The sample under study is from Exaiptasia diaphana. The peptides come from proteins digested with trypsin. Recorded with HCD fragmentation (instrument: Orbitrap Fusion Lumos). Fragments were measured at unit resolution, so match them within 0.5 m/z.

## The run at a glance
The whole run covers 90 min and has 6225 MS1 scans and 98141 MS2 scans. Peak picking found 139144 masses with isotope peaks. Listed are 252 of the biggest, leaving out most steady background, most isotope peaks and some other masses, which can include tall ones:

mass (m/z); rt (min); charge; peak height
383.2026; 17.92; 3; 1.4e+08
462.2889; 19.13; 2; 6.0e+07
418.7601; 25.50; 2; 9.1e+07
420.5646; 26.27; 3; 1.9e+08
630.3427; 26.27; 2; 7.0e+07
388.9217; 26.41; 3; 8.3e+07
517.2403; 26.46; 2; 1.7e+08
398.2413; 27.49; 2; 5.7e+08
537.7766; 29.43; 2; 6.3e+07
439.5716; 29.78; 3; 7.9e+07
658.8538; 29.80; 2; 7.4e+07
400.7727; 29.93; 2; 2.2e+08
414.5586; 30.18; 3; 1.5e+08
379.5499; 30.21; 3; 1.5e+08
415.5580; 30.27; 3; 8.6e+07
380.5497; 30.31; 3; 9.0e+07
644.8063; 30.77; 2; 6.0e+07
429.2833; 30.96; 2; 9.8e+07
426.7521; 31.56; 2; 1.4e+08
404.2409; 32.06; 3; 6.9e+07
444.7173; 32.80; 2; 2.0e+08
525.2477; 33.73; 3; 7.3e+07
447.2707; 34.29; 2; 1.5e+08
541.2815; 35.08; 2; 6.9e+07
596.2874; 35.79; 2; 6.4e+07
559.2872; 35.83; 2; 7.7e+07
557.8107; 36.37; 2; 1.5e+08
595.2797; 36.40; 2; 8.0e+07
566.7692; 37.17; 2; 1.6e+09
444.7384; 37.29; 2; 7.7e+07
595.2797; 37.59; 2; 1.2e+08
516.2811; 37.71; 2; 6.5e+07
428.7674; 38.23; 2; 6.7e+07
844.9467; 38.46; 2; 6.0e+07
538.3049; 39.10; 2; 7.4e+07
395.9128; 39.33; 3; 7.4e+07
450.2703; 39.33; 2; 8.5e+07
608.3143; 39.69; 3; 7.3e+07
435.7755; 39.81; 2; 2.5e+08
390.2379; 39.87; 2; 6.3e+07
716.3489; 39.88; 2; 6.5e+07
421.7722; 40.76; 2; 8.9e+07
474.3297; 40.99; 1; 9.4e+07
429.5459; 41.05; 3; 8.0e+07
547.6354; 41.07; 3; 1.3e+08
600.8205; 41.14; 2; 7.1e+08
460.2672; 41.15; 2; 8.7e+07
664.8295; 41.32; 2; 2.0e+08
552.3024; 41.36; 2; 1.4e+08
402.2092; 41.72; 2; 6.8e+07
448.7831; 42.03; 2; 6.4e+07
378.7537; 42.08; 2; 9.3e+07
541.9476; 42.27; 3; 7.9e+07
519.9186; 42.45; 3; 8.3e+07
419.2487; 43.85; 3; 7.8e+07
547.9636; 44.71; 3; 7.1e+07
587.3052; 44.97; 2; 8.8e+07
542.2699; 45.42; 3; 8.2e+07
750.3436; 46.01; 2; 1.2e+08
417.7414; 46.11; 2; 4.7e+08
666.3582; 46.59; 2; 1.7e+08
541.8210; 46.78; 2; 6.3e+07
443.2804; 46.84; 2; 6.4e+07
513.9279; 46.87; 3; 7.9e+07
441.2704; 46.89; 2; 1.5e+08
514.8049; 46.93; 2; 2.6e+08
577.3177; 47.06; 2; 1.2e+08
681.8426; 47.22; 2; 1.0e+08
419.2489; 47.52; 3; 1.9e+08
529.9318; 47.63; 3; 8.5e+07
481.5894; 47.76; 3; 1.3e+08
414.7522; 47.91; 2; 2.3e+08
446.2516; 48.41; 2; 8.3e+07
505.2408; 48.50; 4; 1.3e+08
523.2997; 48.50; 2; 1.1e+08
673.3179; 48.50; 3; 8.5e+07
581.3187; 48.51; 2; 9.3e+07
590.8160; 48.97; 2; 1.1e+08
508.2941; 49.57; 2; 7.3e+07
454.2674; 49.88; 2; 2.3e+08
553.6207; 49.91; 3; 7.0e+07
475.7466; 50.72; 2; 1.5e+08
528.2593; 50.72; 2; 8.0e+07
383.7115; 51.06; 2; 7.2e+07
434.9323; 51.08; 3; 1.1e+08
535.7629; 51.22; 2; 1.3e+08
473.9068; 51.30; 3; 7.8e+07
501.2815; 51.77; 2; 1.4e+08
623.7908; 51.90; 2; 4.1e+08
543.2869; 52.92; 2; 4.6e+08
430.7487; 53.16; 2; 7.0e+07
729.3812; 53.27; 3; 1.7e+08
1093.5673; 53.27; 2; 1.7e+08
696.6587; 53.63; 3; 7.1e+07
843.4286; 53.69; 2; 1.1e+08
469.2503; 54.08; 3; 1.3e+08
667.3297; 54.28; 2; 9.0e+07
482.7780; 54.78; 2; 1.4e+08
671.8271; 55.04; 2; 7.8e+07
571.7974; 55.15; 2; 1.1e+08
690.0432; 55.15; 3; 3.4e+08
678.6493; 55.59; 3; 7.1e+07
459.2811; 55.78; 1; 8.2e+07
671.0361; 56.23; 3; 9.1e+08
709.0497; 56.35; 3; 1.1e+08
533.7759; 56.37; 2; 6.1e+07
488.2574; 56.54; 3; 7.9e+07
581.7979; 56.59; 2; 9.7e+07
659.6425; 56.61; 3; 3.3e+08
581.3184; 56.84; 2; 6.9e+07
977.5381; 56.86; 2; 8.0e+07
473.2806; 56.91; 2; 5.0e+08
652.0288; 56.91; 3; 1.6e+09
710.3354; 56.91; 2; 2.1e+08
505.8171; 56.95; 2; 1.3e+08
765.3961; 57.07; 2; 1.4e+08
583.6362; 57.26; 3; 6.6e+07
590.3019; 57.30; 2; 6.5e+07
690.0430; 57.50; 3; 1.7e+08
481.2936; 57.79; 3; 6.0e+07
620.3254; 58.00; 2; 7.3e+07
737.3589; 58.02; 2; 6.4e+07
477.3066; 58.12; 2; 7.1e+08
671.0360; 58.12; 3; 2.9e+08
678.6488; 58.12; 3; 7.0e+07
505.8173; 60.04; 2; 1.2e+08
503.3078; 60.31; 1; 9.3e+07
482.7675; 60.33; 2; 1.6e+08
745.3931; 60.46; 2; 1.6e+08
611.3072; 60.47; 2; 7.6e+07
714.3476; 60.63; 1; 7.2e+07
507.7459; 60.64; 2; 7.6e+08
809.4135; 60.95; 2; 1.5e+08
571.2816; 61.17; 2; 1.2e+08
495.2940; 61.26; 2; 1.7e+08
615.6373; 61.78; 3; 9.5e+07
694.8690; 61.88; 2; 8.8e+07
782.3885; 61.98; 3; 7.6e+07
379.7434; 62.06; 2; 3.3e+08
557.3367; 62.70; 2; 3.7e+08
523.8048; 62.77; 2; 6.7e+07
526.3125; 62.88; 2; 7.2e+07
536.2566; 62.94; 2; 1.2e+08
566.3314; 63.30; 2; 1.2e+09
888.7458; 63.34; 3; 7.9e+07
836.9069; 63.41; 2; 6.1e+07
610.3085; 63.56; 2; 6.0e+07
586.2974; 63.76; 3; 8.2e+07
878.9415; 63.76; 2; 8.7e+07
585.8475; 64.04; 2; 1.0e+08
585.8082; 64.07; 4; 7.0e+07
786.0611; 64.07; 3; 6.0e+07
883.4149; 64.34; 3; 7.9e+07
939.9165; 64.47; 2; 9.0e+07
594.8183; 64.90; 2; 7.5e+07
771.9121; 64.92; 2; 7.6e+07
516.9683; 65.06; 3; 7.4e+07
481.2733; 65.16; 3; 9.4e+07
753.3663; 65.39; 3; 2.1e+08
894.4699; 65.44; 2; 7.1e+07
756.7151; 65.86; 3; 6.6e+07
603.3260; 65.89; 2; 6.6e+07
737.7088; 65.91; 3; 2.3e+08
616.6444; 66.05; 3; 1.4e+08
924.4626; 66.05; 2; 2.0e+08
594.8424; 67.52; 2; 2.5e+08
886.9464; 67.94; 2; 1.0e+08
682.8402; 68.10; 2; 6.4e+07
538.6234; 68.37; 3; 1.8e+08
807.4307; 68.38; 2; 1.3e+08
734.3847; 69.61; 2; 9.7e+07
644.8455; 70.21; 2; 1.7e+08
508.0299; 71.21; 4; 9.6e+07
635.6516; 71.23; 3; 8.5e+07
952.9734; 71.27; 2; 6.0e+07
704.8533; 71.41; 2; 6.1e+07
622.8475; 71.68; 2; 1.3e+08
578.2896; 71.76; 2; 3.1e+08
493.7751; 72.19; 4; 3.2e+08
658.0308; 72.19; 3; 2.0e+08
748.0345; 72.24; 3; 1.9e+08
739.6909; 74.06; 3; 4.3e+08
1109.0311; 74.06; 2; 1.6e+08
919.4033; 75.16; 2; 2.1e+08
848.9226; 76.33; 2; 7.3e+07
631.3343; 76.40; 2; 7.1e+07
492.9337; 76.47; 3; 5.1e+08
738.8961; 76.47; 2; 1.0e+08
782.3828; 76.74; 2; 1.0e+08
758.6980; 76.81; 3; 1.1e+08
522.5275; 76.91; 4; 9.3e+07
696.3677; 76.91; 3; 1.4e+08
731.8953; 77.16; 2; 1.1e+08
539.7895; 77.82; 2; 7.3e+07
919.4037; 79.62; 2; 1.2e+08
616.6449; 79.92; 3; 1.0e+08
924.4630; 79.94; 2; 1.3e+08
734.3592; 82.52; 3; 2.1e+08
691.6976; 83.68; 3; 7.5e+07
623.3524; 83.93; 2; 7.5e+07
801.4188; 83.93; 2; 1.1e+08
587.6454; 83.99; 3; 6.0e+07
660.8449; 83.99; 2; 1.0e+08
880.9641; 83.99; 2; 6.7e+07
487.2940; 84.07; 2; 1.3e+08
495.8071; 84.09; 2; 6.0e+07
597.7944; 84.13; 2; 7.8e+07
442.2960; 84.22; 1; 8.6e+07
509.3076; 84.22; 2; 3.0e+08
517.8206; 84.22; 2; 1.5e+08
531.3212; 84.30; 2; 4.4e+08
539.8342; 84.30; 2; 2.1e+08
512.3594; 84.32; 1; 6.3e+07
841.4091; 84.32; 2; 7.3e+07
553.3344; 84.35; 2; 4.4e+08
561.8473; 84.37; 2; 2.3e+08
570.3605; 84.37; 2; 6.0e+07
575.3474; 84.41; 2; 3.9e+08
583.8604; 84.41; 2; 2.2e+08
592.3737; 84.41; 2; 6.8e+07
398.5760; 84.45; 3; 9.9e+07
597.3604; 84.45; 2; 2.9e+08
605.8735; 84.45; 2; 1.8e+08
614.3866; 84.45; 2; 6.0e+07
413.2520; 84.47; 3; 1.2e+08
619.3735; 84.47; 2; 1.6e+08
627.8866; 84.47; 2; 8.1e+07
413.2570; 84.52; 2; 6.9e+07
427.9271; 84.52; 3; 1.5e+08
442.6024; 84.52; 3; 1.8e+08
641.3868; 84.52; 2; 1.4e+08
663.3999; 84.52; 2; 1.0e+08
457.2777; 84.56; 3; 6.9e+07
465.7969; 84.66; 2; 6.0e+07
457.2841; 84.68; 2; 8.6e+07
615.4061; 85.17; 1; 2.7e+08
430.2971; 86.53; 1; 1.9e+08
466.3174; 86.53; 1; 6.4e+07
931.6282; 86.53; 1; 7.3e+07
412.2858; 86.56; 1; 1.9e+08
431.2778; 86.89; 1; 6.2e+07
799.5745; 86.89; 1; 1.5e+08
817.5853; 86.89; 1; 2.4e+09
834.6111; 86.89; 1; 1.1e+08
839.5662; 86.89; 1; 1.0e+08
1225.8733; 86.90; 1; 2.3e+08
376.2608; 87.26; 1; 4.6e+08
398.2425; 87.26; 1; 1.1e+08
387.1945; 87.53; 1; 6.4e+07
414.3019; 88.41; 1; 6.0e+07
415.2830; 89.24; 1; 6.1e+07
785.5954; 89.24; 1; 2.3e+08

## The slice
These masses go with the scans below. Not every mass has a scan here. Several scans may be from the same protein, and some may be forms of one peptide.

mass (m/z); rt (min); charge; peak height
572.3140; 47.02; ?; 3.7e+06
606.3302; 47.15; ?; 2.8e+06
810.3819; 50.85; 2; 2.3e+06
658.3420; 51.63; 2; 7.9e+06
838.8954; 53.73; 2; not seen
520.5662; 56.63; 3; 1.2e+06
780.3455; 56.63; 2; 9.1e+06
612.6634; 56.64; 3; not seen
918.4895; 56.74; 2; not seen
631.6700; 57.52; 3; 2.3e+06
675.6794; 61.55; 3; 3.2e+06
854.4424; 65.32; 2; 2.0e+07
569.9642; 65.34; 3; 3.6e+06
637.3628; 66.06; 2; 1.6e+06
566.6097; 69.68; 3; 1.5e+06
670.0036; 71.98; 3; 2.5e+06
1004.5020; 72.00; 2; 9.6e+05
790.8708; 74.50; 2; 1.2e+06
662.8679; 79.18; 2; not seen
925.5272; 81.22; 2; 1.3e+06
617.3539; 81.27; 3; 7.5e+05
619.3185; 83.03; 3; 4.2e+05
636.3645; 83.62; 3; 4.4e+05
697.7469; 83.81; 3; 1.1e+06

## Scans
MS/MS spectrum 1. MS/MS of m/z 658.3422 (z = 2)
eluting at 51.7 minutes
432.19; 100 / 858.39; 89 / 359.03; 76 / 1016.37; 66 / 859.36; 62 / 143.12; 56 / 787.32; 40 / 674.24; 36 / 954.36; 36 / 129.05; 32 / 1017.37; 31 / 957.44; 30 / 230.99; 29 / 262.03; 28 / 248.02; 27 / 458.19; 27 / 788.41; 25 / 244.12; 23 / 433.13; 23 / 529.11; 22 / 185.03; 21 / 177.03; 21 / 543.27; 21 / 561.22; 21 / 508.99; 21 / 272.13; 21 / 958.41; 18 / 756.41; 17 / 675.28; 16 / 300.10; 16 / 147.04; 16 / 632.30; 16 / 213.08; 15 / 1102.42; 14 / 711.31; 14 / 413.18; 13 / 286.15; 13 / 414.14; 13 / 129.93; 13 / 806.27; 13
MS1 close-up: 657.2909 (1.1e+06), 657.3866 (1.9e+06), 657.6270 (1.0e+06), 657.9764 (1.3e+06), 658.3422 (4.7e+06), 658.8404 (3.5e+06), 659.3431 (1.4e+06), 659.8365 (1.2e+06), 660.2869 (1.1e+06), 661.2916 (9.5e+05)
Rank 1: DDQVAILEPSTK (99%)
Fragment annotation: 432.19 -> y4, 858.39 -> y8, 359.03 -> b3, 859.36 -> y8 M+1, 787.32 -> y7, 674.24 -> y6, 129.05 -> y1-H2O, 957.44 -> y9, 230.99 -> b2, 248.02 -> y2, 458.19 -> b4, 788.41 -> y7 M+1, 433.13 -> y4 M+1, 529.11 -> b5, 543.27 -> y10^2 or y5-H2O, 561.22 -> y5, 958.41 -> y9 M+1, 675.28 -> y6 M+1, 147.04 -> y1, 213.08 -> b2-H2O

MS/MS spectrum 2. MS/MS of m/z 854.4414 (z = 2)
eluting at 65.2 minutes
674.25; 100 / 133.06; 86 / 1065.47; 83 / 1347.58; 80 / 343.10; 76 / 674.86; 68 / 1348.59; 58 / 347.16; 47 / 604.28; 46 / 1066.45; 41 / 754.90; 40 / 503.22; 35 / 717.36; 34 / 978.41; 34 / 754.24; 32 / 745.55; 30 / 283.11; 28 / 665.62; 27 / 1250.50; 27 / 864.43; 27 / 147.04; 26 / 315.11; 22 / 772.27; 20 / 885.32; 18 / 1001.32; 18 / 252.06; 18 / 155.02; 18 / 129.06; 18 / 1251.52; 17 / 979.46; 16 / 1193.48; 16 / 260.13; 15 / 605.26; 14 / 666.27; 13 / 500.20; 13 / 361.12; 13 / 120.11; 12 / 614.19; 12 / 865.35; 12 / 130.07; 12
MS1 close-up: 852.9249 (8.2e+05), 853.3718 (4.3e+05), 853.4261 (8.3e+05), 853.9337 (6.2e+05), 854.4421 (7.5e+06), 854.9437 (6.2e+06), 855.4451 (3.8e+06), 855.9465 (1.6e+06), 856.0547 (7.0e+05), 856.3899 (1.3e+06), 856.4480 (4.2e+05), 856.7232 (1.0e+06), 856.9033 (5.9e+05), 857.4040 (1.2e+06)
Rank 1: LSC(cam)PGQSNFLTGVSIK (99%)
Fragment annotation: 674.25 -> y13^2, 1065.47 -> y10, 1347.58 -> y13, 343.10 -> b3-H2O, 1348.59 -> y13 M+1, 347.16 -> y3, 604.28 -> y6, 1066.45 -> y10 M+1, 503.22 -> y5, 717.36 -> y7, 978.41 -> y9, 754.24 -> y14^2, 1250.50 -> y12, 864.43 -> y8, 147.04 -> y1, 129.06 -> y1-H2O, 1251.52 -> y12 M+1, 979.46 -> y9 M+1, 1193.48 -> y11, 260.13 -> y2, 605.26 -> y6 M+1, 361.12 -> b3, 120.11 -> F immonium, 865.35 -> y8 M+1

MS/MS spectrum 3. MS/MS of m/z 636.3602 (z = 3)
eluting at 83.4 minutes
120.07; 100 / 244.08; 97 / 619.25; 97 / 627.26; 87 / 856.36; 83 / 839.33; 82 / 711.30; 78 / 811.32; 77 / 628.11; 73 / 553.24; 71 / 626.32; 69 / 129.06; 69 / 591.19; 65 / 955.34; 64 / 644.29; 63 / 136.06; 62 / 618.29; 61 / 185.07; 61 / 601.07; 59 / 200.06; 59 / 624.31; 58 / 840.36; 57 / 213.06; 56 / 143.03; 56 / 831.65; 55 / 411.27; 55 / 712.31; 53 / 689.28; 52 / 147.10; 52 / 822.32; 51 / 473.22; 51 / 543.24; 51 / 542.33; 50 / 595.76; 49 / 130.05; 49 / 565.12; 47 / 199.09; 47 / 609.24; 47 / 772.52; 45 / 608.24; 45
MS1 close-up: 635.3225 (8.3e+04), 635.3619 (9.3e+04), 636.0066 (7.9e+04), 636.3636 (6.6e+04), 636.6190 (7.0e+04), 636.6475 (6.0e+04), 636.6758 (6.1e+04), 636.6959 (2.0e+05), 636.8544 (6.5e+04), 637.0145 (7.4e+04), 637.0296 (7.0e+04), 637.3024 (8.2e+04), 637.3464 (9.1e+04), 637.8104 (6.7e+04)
Rank 1: (cam)-IGPFATPDVIQSAPVLPK (65%)
Fragment annotation: 120.07 -> F immonium, 244.08 -> y2, 856.36 -> b8, 839.33 -> y8, 711.30 -> y7, 553.24 -> y5, 955.34 -> b9, 644.29 -> b6, 200.06 -> a2, 624.31 -> y6, 143.03 -> a1, 147.10 -> y1, 543.24 -> b5

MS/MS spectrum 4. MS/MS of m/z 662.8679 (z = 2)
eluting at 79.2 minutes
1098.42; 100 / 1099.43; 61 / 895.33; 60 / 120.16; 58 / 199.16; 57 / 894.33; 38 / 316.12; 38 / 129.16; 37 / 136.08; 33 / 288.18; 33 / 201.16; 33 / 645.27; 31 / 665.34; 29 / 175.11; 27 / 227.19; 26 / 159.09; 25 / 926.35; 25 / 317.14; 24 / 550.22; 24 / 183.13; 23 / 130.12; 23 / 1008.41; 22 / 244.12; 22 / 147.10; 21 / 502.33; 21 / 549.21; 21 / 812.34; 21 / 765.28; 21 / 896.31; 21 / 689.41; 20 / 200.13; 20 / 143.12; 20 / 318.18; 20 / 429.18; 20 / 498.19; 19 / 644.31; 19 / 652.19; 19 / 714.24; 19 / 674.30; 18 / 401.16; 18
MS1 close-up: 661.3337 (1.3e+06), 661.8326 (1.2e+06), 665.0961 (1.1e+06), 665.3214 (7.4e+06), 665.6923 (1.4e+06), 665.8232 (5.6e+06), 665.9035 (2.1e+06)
Rank 1: ILGDNFYTILR (99%)
Fragment annotation: 1098.42 -> y9, 1099.43 -> y9 M+1, 120.16 -> F immonium, 199.16 -> a2, 136.08 -> Y immonium, 288.18 -> y2, 665.34 -> y5, 175.11 -> y1, 227.19 -> b2, 926.35 -> y7, 550.22 -> y9^2, 502.33 -> y4, 812.34 -> y6, 401.16 -> y3

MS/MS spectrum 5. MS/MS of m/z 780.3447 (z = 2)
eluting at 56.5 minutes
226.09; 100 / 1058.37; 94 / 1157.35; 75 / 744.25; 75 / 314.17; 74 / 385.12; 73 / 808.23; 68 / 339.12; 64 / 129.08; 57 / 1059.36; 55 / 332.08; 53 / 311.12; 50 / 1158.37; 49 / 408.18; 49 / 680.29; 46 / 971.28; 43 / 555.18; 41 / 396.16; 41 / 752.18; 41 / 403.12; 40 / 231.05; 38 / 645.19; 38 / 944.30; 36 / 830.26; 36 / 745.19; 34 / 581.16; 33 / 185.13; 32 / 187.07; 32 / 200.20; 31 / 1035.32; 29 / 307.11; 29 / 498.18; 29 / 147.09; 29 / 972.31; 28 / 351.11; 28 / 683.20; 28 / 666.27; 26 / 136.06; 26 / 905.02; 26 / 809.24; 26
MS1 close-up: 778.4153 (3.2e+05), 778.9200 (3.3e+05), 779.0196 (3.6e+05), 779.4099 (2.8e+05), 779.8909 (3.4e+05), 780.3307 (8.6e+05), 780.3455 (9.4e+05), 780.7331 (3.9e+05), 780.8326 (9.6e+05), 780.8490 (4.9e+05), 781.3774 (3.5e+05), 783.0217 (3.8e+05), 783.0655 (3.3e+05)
Rank 1: DDTAVNNFQFTC(cam)K (99%)
Fragment annotation: 1058.37 -> y8, 1157.35 -> y9, 385.12 -> b4-H2O, 129.08 -> y1-H2O, 1059.36 -> y8 M+1, 332.08 -> b3, 1158.37 -> y9 M+1, 408.18 -> y3, 555.18 -> y4, 403.12 -> b4, 231.05 -> b2, 944.30 -> y7, 830.26 -> y6, 307.11 -> y2, 147.09 -> y1, 683.20 -> y5, 666.27 -> y5-NH3

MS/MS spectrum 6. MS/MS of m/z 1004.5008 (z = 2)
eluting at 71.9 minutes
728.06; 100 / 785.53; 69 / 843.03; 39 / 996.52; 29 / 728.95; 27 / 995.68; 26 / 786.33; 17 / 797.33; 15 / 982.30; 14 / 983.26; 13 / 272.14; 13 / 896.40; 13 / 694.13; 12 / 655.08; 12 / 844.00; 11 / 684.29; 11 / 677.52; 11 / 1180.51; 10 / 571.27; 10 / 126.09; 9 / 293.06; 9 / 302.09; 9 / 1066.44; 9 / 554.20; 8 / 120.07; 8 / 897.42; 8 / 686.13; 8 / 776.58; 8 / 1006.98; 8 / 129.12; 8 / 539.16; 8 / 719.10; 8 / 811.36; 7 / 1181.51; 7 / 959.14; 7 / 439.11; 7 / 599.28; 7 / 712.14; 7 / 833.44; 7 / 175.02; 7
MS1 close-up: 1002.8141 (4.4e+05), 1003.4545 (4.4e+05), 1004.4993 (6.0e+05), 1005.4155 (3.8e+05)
Rank 1: (pyro)-QPDDDTGVNGIVLLC(cam)RPR (99%)
Fragment annotation: 728.06 -> y13^2, 785.53 -> y14^2, 843.03 -> y15^2, 995.68 -> precursor-H2O^2, 797.33 -> y6-NH3, 982.30 -> b10, 272.14 -> y2, 896.40 -> y7-NH3, 694.13 -> b7-H2O, 655.08 -> b6, 684.29 -> a7 or y5-NH3, 677.52 -> y12^2, 1180.51 -> y10-NH3, 571.27 -> y4-NH3, 1066.44 -> y9-NH3, 554.20 -> b5, 897.42 -> y7-NH3 M+1, 776.58 -> y14-H2O^2, 719.10 -> y13-H2O^2, 811.36 -> b8, 1181.51 -> y10-NH3 M+1, 439.11 -> b4, 599.28 -> y10^2, 712.14 -> b7, 175.02 -> y1

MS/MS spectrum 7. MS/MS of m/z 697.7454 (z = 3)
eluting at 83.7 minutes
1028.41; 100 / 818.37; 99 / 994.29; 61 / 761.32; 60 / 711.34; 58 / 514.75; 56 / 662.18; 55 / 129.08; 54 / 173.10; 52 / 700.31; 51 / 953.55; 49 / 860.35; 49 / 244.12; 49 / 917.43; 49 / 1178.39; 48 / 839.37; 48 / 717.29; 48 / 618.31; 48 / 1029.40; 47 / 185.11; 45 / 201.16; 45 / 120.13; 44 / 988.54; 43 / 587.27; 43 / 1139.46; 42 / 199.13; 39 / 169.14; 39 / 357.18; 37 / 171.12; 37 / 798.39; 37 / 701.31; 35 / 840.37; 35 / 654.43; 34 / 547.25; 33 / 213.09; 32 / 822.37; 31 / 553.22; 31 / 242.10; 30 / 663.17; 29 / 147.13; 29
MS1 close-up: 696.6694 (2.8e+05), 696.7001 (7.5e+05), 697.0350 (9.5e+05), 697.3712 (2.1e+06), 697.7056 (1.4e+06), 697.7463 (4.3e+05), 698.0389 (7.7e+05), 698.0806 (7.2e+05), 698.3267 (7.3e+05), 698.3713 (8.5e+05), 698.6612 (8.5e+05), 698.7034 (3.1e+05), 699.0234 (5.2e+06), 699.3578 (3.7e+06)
Rank 1: LKIGPFATPDVIQSAPVLPK (99%)
Fragment annotation: 818.37 -> b16^2, 711.34 -> y7, 129.08 -> y1-H2O, 244.12 -> y2, 839.37 -> y8, 120.13 -> F immonium, 1139.46 -> b11, 357.18 -> y3, 553.22 -> y5, 242.10 -> b2, 147.13 -> y1

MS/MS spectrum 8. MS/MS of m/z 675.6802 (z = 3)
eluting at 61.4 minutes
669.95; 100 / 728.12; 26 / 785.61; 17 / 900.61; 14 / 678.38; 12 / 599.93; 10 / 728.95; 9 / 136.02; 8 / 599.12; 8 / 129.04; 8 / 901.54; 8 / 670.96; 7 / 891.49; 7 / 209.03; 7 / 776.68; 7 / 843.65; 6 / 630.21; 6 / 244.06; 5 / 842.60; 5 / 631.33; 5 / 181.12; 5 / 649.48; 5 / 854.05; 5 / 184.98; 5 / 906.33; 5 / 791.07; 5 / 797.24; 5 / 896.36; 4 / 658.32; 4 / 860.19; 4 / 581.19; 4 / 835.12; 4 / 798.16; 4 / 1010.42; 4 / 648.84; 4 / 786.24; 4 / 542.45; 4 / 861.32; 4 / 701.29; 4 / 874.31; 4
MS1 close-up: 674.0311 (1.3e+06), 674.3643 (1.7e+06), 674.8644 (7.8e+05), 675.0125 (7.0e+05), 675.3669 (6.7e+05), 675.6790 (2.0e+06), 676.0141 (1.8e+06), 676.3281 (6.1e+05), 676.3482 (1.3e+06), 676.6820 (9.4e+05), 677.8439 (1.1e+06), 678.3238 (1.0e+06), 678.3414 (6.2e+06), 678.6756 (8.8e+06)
Compared with scan 6, the neutral mass is about 17.03 Da heavier. Recurring here: that scan's y10^2, y13^2 and y14^2.
Rank 1: QPDDDTGVNGIVLLC(cam)RPR (90%)
Fragment annotation: 669.95 -> precursor-H2O^3, 728.12 -> y13^2, 785.61 -> y14^2, 900.61 -> y16^2, 599.12 -> y10^2, 209.03 -> b2-NH3, 648.84 -> y11^2, 542.45 -> y9^2

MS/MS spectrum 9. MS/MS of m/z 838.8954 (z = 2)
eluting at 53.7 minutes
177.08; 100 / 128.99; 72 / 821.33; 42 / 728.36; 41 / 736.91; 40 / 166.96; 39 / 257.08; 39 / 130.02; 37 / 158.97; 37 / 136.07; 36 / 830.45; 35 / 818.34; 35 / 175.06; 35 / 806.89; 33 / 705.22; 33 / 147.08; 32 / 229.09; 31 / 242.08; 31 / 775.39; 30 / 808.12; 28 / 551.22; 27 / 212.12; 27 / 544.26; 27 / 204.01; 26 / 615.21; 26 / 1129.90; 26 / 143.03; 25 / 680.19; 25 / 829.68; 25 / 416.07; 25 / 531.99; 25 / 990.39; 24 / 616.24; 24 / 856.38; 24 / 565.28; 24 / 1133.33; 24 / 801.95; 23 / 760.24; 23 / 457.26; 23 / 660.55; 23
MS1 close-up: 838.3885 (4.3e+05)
Rank 1: (cam)-FPNQNYQIASM(ox)YK (90%)
Fragment annotation: 177.08 -> a1, 128.99 -> y1-H2O, 821.33 -> b6, 728.36 -> y6, 736.91 -> y12^2, 136.07 -> Y immonium, 147.08 -> y1, 544.26 -> y4 or b4, 615.21 -> y5, 829.68 -> precursor-H2O^2, 416.07 -> b3, 856.38 -> y7, 1133.33 -> y9 or b9, 457.26 -> y3

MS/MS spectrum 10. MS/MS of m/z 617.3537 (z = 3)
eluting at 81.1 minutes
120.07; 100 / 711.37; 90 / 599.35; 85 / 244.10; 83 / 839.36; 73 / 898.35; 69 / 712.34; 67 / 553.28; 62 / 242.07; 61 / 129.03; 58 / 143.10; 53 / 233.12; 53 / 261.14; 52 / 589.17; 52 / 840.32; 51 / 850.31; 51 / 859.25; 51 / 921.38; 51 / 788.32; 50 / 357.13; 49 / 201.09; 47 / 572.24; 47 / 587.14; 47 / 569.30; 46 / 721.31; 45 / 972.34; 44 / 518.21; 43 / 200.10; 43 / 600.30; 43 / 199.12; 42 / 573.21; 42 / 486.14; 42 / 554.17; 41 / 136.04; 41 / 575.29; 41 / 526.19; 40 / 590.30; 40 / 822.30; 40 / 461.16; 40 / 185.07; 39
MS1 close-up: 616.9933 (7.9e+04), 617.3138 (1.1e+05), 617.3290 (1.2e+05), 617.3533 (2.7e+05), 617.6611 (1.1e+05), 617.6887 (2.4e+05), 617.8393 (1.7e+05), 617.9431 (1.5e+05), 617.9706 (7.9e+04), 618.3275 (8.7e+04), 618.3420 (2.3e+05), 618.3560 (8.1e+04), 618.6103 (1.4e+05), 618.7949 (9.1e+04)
Relative to scan 7, the neutral mass is about 241.18 Da lighter. The peaks in common include scan 7's y2, y3, y5, y7 and y8. Shifted by that mass: scan 7's b11 to 898.35 (b9 here).
Rank 1: IGPFATPDVIQSAPVLPK (99%)
Fragment annotation: 120.07 -> F immonium, 711.37 -> y7, 244.10 -> y2, 839.36 -> y8, 898.35 -> b9, 553.28 -> y5, 129.03 -> y1-H2O, 143.10 -> a2, 357.13 -> y3, 587.14 -> b6, 486.14 -> b5, 526.19 -> y10^2

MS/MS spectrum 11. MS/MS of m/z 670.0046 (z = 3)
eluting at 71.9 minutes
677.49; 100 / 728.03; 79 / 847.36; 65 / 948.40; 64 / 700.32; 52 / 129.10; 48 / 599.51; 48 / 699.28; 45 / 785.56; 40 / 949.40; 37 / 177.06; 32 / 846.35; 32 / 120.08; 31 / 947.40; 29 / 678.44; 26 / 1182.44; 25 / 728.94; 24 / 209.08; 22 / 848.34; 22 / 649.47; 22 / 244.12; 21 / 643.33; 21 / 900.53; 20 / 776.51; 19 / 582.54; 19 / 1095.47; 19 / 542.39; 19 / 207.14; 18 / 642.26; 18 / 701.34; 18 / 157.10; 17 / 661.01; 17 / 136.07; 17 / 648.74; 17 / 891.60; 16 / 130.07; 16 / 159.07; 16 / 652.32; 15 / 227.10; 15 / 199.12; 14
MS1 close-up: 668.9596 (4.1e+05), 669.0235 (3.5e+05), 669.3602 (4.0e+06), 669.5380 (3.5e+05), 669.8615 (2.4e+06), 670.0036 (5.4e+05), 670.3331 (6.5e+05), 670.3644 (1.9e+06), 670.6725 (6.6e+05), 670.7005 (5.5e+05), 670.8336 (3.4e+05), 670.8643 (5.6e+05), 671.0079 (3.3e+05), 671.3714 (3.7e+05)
Same neutral mass as scan 6, at another charge and at about the same time. Shared peaks include that scan's y10^2, y12^2, y13^2 and y14^2.
Rank 1: (pyro)-QPDDDTGVNGIVLLC(cam)RPR (99%)
Fragment annotation: 677.49 -> y12^2, 728.03 -> y13^2, 599.51 -> y10^2, 785.56 -> y14^2, 209.08 -> b2, 900.53 -> y16^2, 776.51 -> y14-H2O^2, 1095.47 -> b11, 542.39 -> y9^2, 157.10 -> y1-H2O, 648.74 -> y11^2, 891.60 -> y16-H2O^2

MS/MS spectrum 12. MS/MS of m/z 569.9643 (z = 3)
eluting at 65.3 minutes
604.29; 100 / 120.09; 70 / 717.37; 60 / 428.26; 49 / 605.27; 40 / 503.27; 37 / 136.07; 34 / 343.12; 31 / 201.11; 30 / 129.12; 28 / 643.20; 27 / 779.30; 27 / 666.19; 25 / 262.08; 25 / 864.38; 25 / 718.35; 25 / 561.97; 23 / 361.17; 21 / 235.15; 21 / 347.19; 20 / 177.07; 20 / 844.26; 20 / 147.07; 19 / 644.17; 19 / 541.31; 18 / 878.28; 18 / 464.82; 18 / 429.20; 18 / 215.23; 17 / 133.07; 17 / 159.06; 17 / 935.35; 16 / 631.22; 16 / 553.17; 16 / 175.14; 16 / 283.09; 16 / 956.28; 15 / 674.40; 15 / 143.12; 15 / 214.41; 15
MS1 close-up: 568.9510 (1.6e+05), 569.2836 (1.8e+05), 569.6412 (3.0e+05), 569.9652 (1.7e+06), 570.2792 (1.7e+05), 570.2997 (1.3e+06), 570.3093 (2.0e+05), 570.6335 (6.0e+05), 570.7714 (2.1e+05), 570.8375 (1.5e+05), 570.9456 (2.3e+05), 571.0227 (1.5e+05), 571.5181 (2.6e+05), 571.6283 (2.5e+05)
Same neutral mass as scan 2, at another charge and at about the same time. Recurring here: scan 2's b3, y1, y3, y5, y6, y7, y8 and y13^2.
Rank 1: LSC(cam)PGQSNFLTGVSIK (99%)
Fragment annotation: 604.29 -> y6, 120.09 -> F immonium, 717.37 -> y7, 428.26 -> y4-H2O, 605.27 -> y6 M+1, 503.27 -> y5, 343.12 -> b3-H2O, 201.11 -> b2, 129.12 -> y1-H2O, 643.20 -> b6, 864.38 -> y8, 718.35 -> y7 M+1, 361.17 -> b3, 347.19 -> y3, 844.26 -> b8, 147.07 -> y1, 553.17 -> b10^2, 674.40 -> y13^2

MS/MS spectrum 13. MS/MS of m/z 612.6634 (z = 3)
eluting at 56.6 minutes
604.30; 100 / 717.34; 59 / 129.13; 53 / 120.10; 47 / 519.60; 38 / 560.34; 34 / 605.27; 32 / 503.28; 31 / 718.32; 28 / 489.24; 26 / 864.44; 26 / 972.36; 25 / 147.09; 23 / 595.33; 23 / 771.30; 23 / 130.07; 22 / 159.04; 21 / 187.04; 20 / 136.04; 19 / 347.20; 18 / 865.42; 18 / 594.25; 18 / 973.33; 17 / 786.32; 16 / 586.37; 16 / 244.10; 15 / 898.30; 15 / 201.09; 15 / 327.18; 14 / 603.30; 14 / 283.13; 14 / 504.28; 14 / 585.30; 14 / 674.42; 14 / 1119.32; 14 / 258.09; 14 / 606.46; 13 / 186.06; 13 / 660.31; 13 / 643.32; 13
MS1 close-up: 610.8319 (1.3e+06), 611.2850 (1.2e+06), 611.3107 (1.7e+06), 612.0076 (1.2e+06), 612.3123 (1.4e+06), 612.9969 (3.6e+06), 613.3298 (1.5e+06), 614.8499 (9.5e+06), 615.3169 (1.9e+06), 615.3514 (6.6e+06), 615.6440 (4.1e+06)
Against scan 12, this peptide measures about 128.10 Da heavier. The peaks in common include scan 12's y1, y3, y5, y6, y7, y8 and y13^2. Shifted by that mass: that scan's b3 to 489.24 (b4 here), b6 to 771.30 (b7 here), b8 to 972.36 (b9 here).
Rank 1: KLSC(cam)PGQSNFLTGVSIK (99%)
Fragment annotation: 604.30 -> y6, 717.34 -> y7, 129.13 -> y1-H2O, 120.10 -> F immonium, 560.34 -> b10^2, 605.27 -> y6 M+1, 503.28 -> y5, 718.32 -> y7 M+1, 489.24 -> b4, 864.44 -> y8, 972.36 -> b9, 147.09 -> y1, 771.30 -> b7, 347.20 -> y3, 865.42 -> y8 M+1, 973.33 -> b9 M+1, 586.37 -> b5 or y6-H2O, 504.28 -> y5 M+1, 674.42 -> y13^2, 643.32 -> b6

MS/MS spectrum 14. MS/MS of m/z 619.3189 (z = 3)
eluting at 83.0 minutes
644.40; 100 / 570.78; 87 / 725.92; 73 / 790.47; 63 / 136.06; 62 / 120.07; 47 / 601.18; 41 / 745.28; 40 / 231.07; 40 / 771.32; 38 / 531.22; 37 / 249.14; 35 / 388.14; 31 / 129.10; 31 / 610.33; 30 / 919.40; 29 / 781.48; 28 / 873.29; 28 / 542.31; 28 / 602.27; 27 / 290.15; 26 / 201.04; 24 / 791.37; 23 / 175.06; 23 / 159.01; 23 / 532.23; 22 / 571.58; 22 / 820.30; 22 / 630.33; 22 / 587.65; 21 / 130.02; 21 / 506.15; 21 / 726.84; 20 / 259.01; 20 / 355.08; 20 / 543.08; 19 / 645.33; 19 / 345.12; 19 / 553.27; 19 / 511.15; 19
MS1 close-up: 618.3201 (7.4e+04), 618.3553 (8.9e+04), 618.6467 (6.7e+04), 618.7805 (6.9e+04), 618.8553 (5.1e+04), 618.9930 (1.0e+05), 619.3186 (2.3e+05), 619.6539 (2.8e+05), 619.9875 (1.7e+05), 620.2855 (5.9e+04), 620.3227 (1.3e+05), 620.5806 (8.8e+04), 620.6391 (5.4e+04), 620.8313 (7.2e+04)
Rank 1: EFEYFGPLKDVWVAR (99%)
Fragment annotation: 644.40 -> y11^2, 570.78 -> y10^2, 725.92 -> y12^2, 790.47 -> y13^2, 136.06 -> Y immonium, 120.07 -> F immonium, 745.28 -> y6, 531.22 -> y4, 249.14 -> a2, 388.14 -> b3-H2O, 781.48 -> y13-H2O^2, 873.29 -> y7, 542.31 -> y9^2, 175.06 -> y1, 159.01 -> W immonium, 630.33 -> y5, 259.01 -> b2-H2O, 345.12 -> y3

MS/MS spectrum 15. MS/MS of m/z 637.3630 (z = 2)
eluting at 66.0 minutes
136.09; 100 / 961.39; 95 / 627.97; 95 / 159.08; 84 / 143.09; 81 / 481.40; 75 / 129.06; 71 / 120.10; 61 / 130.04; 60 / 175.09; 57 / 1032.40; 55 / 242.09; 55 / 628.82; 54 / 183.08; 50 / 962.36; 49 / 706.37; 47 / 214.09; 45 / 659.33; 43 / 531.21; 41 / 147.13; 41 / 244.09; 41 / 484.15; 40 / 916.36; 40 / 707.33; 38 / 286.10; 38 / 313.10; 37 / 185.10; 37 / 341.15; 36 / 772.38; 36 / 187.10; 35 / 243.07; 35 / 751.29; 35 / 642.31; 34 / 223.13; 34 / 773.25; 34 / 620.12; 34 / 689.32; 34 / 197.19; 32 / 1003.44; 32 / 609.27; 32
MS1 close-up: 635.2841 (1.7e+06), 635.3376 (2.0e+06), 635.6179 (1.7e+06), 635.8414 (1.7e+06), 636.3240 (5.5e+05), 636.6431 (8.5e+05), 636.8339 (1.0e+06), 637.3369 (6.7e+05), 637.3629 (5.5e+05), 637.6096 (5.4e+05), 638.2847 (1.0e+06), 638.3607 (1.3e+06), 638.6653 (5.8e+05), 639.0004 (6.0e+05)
Rank 1: QLAPIQDFTIK (35%)
Fragment annotation: 961.39 -> y8, 627.97 -> precursor-H2O^2, 481.40 -> y8^2, 129.06 -> y1-H2O, 120.10 -> F immonium, 1032.40 -> y9, 242.09 -> b2, 962.36 -> y8 M+1, 214.09 -> a2, 147.13 -> y1, 313.10 -> b3, 751.29 -> y6

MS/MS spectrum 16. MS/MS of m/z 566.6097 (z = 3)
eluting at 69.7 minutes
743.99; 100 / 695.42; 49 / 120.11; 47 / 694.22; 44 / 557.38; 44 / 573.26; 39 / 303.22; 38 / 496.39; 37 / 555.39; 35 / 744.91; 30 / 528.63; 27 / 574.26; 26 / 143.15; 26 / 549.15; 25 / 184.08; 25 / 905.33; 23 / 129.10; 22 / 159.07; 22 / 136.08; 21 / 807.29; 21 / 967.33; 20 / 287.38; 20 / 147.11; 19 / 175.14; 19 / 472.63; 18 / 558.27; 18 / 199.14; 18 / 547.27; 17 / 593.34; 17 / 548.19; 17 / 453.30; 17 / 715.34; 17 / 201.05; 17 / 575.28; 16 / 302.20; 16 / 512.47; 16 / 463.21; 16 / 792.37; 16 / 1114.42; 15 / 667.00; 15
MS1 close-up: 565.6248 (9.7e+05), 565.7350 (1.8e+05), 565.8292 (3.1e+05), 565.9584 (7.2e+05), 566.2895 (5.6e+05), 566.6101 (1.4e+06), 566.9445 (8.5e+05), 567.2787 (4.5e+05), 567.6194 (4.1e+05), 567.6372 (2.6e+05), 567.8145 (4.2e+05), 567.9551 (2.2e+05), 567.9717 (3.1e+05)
Rank 1: NPPGFAFC(cam)IFEDKR (99%)
Fragment annotation: 743.99 -> y12^2, 695.42 -> y11^2, 120.11 -> F immonium, 694.22 -> y5, 557.38 -> y8^2, 303.22 -> y2, 496.39 -> y12^3, 528.63 -> y13^3, 549.15 -> y8-NH3^2 or y8-H2O^2, 184.08 -> a2, 807.29 -> y6, 967.33 -> y7, 175.14 -> y1, 547.27 -> y4, 593.34 -> y9^2, 792.37 -> y13^2, 1114.42 -> y8, 667.00 -> y10^2

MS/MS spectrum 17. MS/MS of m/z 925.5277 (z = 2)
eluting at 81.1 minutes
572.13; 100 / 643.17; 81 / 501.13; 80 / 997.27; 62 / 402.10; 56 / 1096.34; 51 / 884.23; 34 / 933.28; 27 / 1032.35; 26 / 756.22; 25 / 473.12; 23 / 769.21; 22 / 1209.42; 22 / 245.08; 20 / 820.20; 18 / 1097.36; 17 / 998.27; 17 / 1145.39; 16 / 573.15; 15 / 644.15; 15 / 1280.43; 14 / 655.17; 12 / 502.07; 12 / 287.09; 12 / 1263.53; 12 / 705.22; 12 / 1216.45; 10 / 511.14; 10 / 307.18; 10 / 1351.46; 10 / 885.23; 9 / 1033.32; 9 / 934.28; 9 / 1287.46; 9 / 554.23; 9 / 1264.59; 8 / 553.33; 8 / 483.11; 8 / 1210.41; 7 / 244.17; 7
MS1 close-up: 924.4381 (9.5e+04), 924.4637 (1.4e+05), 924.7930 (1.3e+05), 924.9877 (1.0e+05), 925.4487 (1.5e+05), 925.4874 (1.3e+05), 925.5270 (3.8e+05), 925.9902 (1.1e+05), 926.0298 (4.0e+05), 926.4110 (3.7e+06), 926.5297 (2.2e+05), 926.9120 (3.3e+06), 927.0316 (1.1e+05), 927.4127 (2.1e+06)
Rank 1: IGPFATPDVIQSAPVLPK (60%)
Fragment annotation: 1263.53 -> y12, 1264.59 -> y12 M+1, 553.33 -> y5, 244.17 -> y2

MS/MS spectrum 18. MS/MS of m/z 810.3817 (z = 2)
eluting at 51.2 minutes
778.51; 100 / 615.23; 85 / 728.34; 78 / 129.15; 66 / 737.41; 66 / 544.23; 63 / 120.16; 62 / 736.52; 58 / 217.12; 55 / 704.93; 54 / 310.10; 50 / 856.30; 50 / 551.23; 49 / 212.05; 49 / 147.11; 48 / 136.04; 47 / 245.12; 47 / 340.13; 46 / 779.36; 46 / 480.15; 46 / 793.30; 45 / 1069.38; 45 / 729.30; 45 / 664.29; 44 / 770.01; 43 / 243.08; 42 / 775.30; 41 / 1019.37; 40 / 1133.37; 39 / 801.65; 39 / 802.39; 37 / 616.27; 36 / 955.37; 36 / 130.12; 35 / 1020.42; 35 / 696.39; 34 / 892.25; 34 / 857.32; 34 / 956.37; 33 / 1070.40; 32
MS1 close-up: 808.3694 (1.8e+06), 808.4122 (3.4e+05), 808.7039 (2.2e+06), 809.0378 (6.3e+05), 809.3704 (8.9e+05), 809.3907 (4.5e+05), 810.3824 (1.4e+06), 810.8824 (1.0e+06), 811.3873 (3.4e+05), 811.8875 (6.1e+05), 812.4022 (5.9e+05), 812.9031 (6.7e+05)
Relative to scan 9, the neutral mass is about 57.03 Da lighter. Recurring here: scan 9's y1, y5, y6 and y7.
Rank 1: FPNQNYQIASM(ox)YK (99%)
Fragment annotation: 615.23 -> y5, 728.34 -> y6, 544.23 -> y4, 217.12 -> a2, 310.10 -> y2, 856.30 -> y7, 147.11 -> y1, 136.04 -> Y immonium, 245.12 -> b2, 729.30 -> y6 M+1, 1019.37 -> y8, 1133.37 -> y9, 801.65 -> precursor-H2O^2, 616.27 -> y5 M+1, 857.32 -> y7 M+1

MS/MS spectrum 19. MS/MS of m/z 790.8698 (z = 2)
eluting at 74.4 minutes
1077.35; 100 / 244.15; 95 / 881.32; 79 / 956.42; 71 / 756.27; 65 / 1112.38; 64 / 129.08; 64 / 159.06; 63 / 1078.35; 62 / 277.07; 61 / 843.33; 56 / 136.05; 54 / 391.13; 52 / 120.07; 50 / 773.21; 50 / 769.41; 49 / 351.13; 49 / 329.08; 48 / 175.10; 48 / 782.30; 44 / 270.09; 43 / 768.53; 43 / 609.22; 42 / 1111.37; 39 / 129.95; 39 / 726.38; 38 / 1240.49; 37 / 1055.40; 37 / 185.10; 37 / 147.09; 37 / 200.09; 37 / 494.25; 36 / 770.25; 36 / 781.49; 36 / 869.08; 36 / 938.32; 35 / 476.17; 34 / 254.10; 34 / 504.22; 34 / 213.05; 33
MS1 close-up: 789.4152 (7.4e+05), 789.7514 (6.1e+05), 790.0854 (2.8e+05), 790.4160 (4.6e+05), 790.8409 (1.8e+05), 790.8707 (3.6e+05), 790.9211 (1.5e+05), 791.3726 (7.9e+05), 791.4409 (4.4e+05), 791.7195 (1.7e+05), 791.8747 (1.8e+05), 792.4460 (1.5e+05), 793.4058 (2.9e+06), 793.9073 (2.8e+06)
Rank 1: ENLHDMTYTLDTK (65%)
Fragment annotation: 244.15 -> b2, 129.08 -> y1-H2O, 136.05 -> Y immonium, 329.08 -> a3, 782.30 -> precursor-H2O^2, 609.22 -> b5, 726.38 -> y12^2, 147.09 -> y1, 494.25 -> b4, 476.17 -> y4

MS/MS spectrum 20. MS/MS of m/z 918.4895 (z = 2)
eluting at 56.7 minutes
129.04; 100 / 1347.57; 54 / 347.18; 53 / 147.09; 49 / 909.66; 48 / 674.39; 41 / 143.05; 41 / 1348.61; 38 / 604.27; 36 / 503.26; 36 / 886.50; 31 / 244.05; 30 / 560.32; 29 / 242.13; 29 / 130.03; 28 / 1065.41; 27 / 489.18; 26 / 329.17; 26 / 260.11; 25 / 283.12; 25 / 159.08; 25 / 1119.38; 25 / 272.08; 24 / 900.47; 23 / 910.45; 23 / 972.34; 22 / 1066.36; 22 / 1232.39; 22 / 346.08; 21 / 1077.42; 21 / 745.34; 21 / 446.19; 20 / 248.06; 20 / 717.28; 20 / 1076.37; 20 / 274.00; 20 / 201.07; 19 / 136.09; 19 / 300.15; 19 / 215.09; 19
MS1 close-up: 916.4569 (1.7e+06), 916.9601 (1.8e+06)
Same neutral mass as scan 13, at another charge and at about the same time. The peaks in common include that scan's b9, b10^2, y1, y3, y5, y6, y7 and y13^2.
Rank 1: KLSC(cam)PGQSNFLTGVSIK (99%)
Fragment annotation: 129.04 -> y1-H2O, 1347.57 -> y13, 347.18 -> y3, 147.09 -> y1, 909.66 -> precursor-H2O^2, 674.39 -> y13^2, 1348.61 -> y13 M+1, 604.27 -> y6, 503.26 -> y5, 560.32 -> b10^2, 242.13 -> b2, 1065.41 -> y10, 489.18 -> b4, 329.17 -> b3, 260.11 -> y2, 1119.38 -> b10, 972.34 -> b9, 1066.36 -> y10 M+1, 745.34 -> b14^2 or y14-H2O^2, 446.19 -> y4, 717.28 -> y7

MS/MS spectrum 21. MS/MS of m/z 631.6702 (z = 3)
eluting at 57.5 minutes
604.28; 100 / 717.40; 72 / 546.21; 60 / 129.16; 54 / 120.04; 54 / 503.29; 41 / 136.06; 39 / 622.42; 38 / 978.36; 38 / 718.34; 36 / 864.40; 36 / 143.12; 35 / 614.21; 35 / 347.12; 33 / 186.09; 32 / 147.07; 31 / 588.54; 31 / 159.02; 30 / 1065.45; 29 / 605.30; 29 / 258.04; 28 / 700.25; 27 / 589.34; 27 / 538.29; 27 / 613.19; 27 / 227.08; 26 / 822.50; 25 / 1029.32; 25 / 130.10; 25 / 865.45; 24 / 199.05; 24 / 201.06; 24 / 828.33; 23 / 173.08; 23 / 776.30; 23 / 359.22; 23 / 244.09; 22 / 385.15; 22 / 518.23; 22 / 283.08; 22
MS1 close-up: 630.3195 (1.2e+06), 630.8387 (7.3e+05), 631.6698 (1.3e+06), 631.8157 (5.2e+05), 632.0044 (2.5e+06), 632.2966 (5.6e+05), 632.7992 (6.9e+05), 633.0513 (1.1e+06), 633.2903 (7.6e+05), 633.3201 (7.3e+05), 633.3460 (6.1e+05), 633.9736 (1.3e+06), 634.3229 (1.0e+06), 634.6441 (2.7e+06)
Against scan 13, this peptide measures about 57.02 Da heavier. Shared peaks include scan 13's y1, y3, y5, y6, y7 and y8. Moved by the same mass: scan 13's b4 to 546.21, b6 to 700.25, b7 to 828.33, b9 to 1029.32.
Rank 1: (cam)-KLSC(cam)PGQSNFLTGVSIK (75%); else K(cam)LSC(cam)PGQSNFLTGVSIK (10%)
Positional isomers that this scan does not fully resolve.
Fragment annotation (first sequence): 604.28 -> y6, 717.40 -> y7, 546.21 -> b4, 120.04 -> F immonium, 503.29 -> y5, 978.36 -> y9, 718.34 -> y7 M+1, 864.40 -> y8, 347.12 -> y3, 186.09 -> b1, 147.07 -> y1, 588.54 -> b10^2 or y11-H2O^2, 1065.45 -> y10, 605.30 -> y6 M+1, 700.25 -> b6, 1029.32 -> b9, 865.45 -> y8 M+1, 828.33 -> b7, 359.22 -> y7^2, 518.23 -> a4

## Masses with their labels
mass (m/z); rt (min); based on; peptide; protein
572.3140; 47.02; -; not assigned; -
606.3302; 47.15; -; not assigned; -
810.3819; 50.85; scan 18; FPNQNYQIASM(ox)YK; Vitelline membrane outer layer protein 1 homolog (A0A913WQK0)
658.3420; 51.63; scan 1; DDQVAILEPSTK; Vitelline membrane outer layer protein 1 homolog (A0A913WQK0)
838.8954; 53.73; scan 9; (cam)-FPNQNYQIASM(ox)YK; Vitelline membrane outer layer protein 1 homolog (A0A913WQK0)
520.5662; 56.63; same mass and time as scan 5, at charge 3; DDTAVNNFQFTC(cam)K; Vitelline membrane outer layer protein 1 homolog (A0A913WQK0)
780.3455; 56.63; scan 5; DDTAVNNFQFTC(cam)K; Vitelline membrane outer layer protein 1 homolog (A0A913WQK0)
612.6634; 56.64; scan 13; KLSC(cam)PGQSNFLTGVSIK; Vitelline membrane outer layer protein 1 homolog (A0A913WQK0)
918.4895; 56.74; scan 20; KLSC(cam)PGQSNFLTGVSIK; Vitelline membrane outer layer protein 1 homolog (A0A913WQK0)
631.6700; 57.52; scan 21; (cam)-KLSC(cam)PGQSNFLTGVSIK (site uncertain); Vitelline membrane outer layer protein 1 homolog (A0A913WQK0)
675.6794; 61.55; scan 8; QPDDDTGVNGIVLLC(cam)RPR; Vitelline membrane outer layer protein 1 homolog (A0A913WQK0)
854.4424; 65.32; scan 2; LSC(cam)PGQSNFLTGVSIK; Vitelline membrane outer layer protein 1 homolog (A0A913WQK0)
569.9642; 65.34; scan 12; LSC(cam)PGQSNFLTGVSIK; Vitelline membrane outer layer protein 1 homolog (A0A913WQK0)
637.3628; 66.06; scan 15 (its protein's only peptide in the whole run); QLAPIQDFTIK (only a guess); N-acetyltransferase domain-containing protein (A0A913XA80), if the peptide is right (rests on one peptide)
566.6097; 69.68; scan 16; NPPGFAFC(cam)IFEDKR; Uncharacterized protein (A0A913WYX0)
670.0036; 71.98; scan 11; (pyro)-QPDDDTGVNGIVLLC(cam)RPR; Vitelline membrane outer layer protein 1 homolog (A0A913WQK0)
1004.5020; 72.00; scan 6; (pyro)-QPDDDTGVNGIVLLC(cam)RPR; Vitelline membrane outer layer protein 1 homolog (A0A913WQK0)
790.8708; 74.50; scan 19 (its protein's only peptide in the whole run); ENLHDMTYTLDTK (uncertain); Uncharacterized protein (A0A913YVK7), if the peptide is right (rests on one peptide)
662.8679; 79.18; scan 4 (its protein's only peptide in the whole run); ILGDNFYTILR; Phosphatidylinositol-3-phosphatase SAC1 (A0A913X6X2) (rests on one peptide)
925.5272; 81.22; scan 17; IGPFATPDVIQSAPVLPK (uncertain); Acetyl-coenzyme A synthetase (A0A913X219), if the peptide is right
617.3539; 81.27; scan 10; IGPFATPDVIQSAPVLPK; Acetyl-coenzyme A synthetase (A0A913X219)
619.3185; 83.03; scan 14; EFEYFGPLKDVWVAR; Uncharacterized protein (A0A913WYX0)
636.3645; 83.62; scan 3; (cam)-IGPFATPDVIQSAPVLPK (uncertain); Acetyl-coenzyme A synthetase (A0A913X219), if the peptide is right
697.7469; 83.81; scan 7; LKIGPFATPDVIQSAPVLPK; Acetyl-coenzyme A synthetase (A0A913X219)

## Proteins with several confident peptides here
- Scans 1, 2, 5, 6, 8, 9, 11, 12, 13, 18, 20 and 21: 6 peptides of Vitelline membrane outer layer protein 1 homolog (A0A913WQK0). These scans cover residues 24-35, 65-95, 103-119 and 128-140 of its 202 residues.
- Scans 7 and 10: 2 peptides of Acetyl-coenzyme A synthetase (A0A913X219). These scans cover residues 603-622 of its 670 residues. Scans 3 and 17 may belong here too.
- Scans 14 and 16: 2 peptides of Uncharacterized protein (A0A913WYX0). These scans cover residues 24-52 of its 219 residues.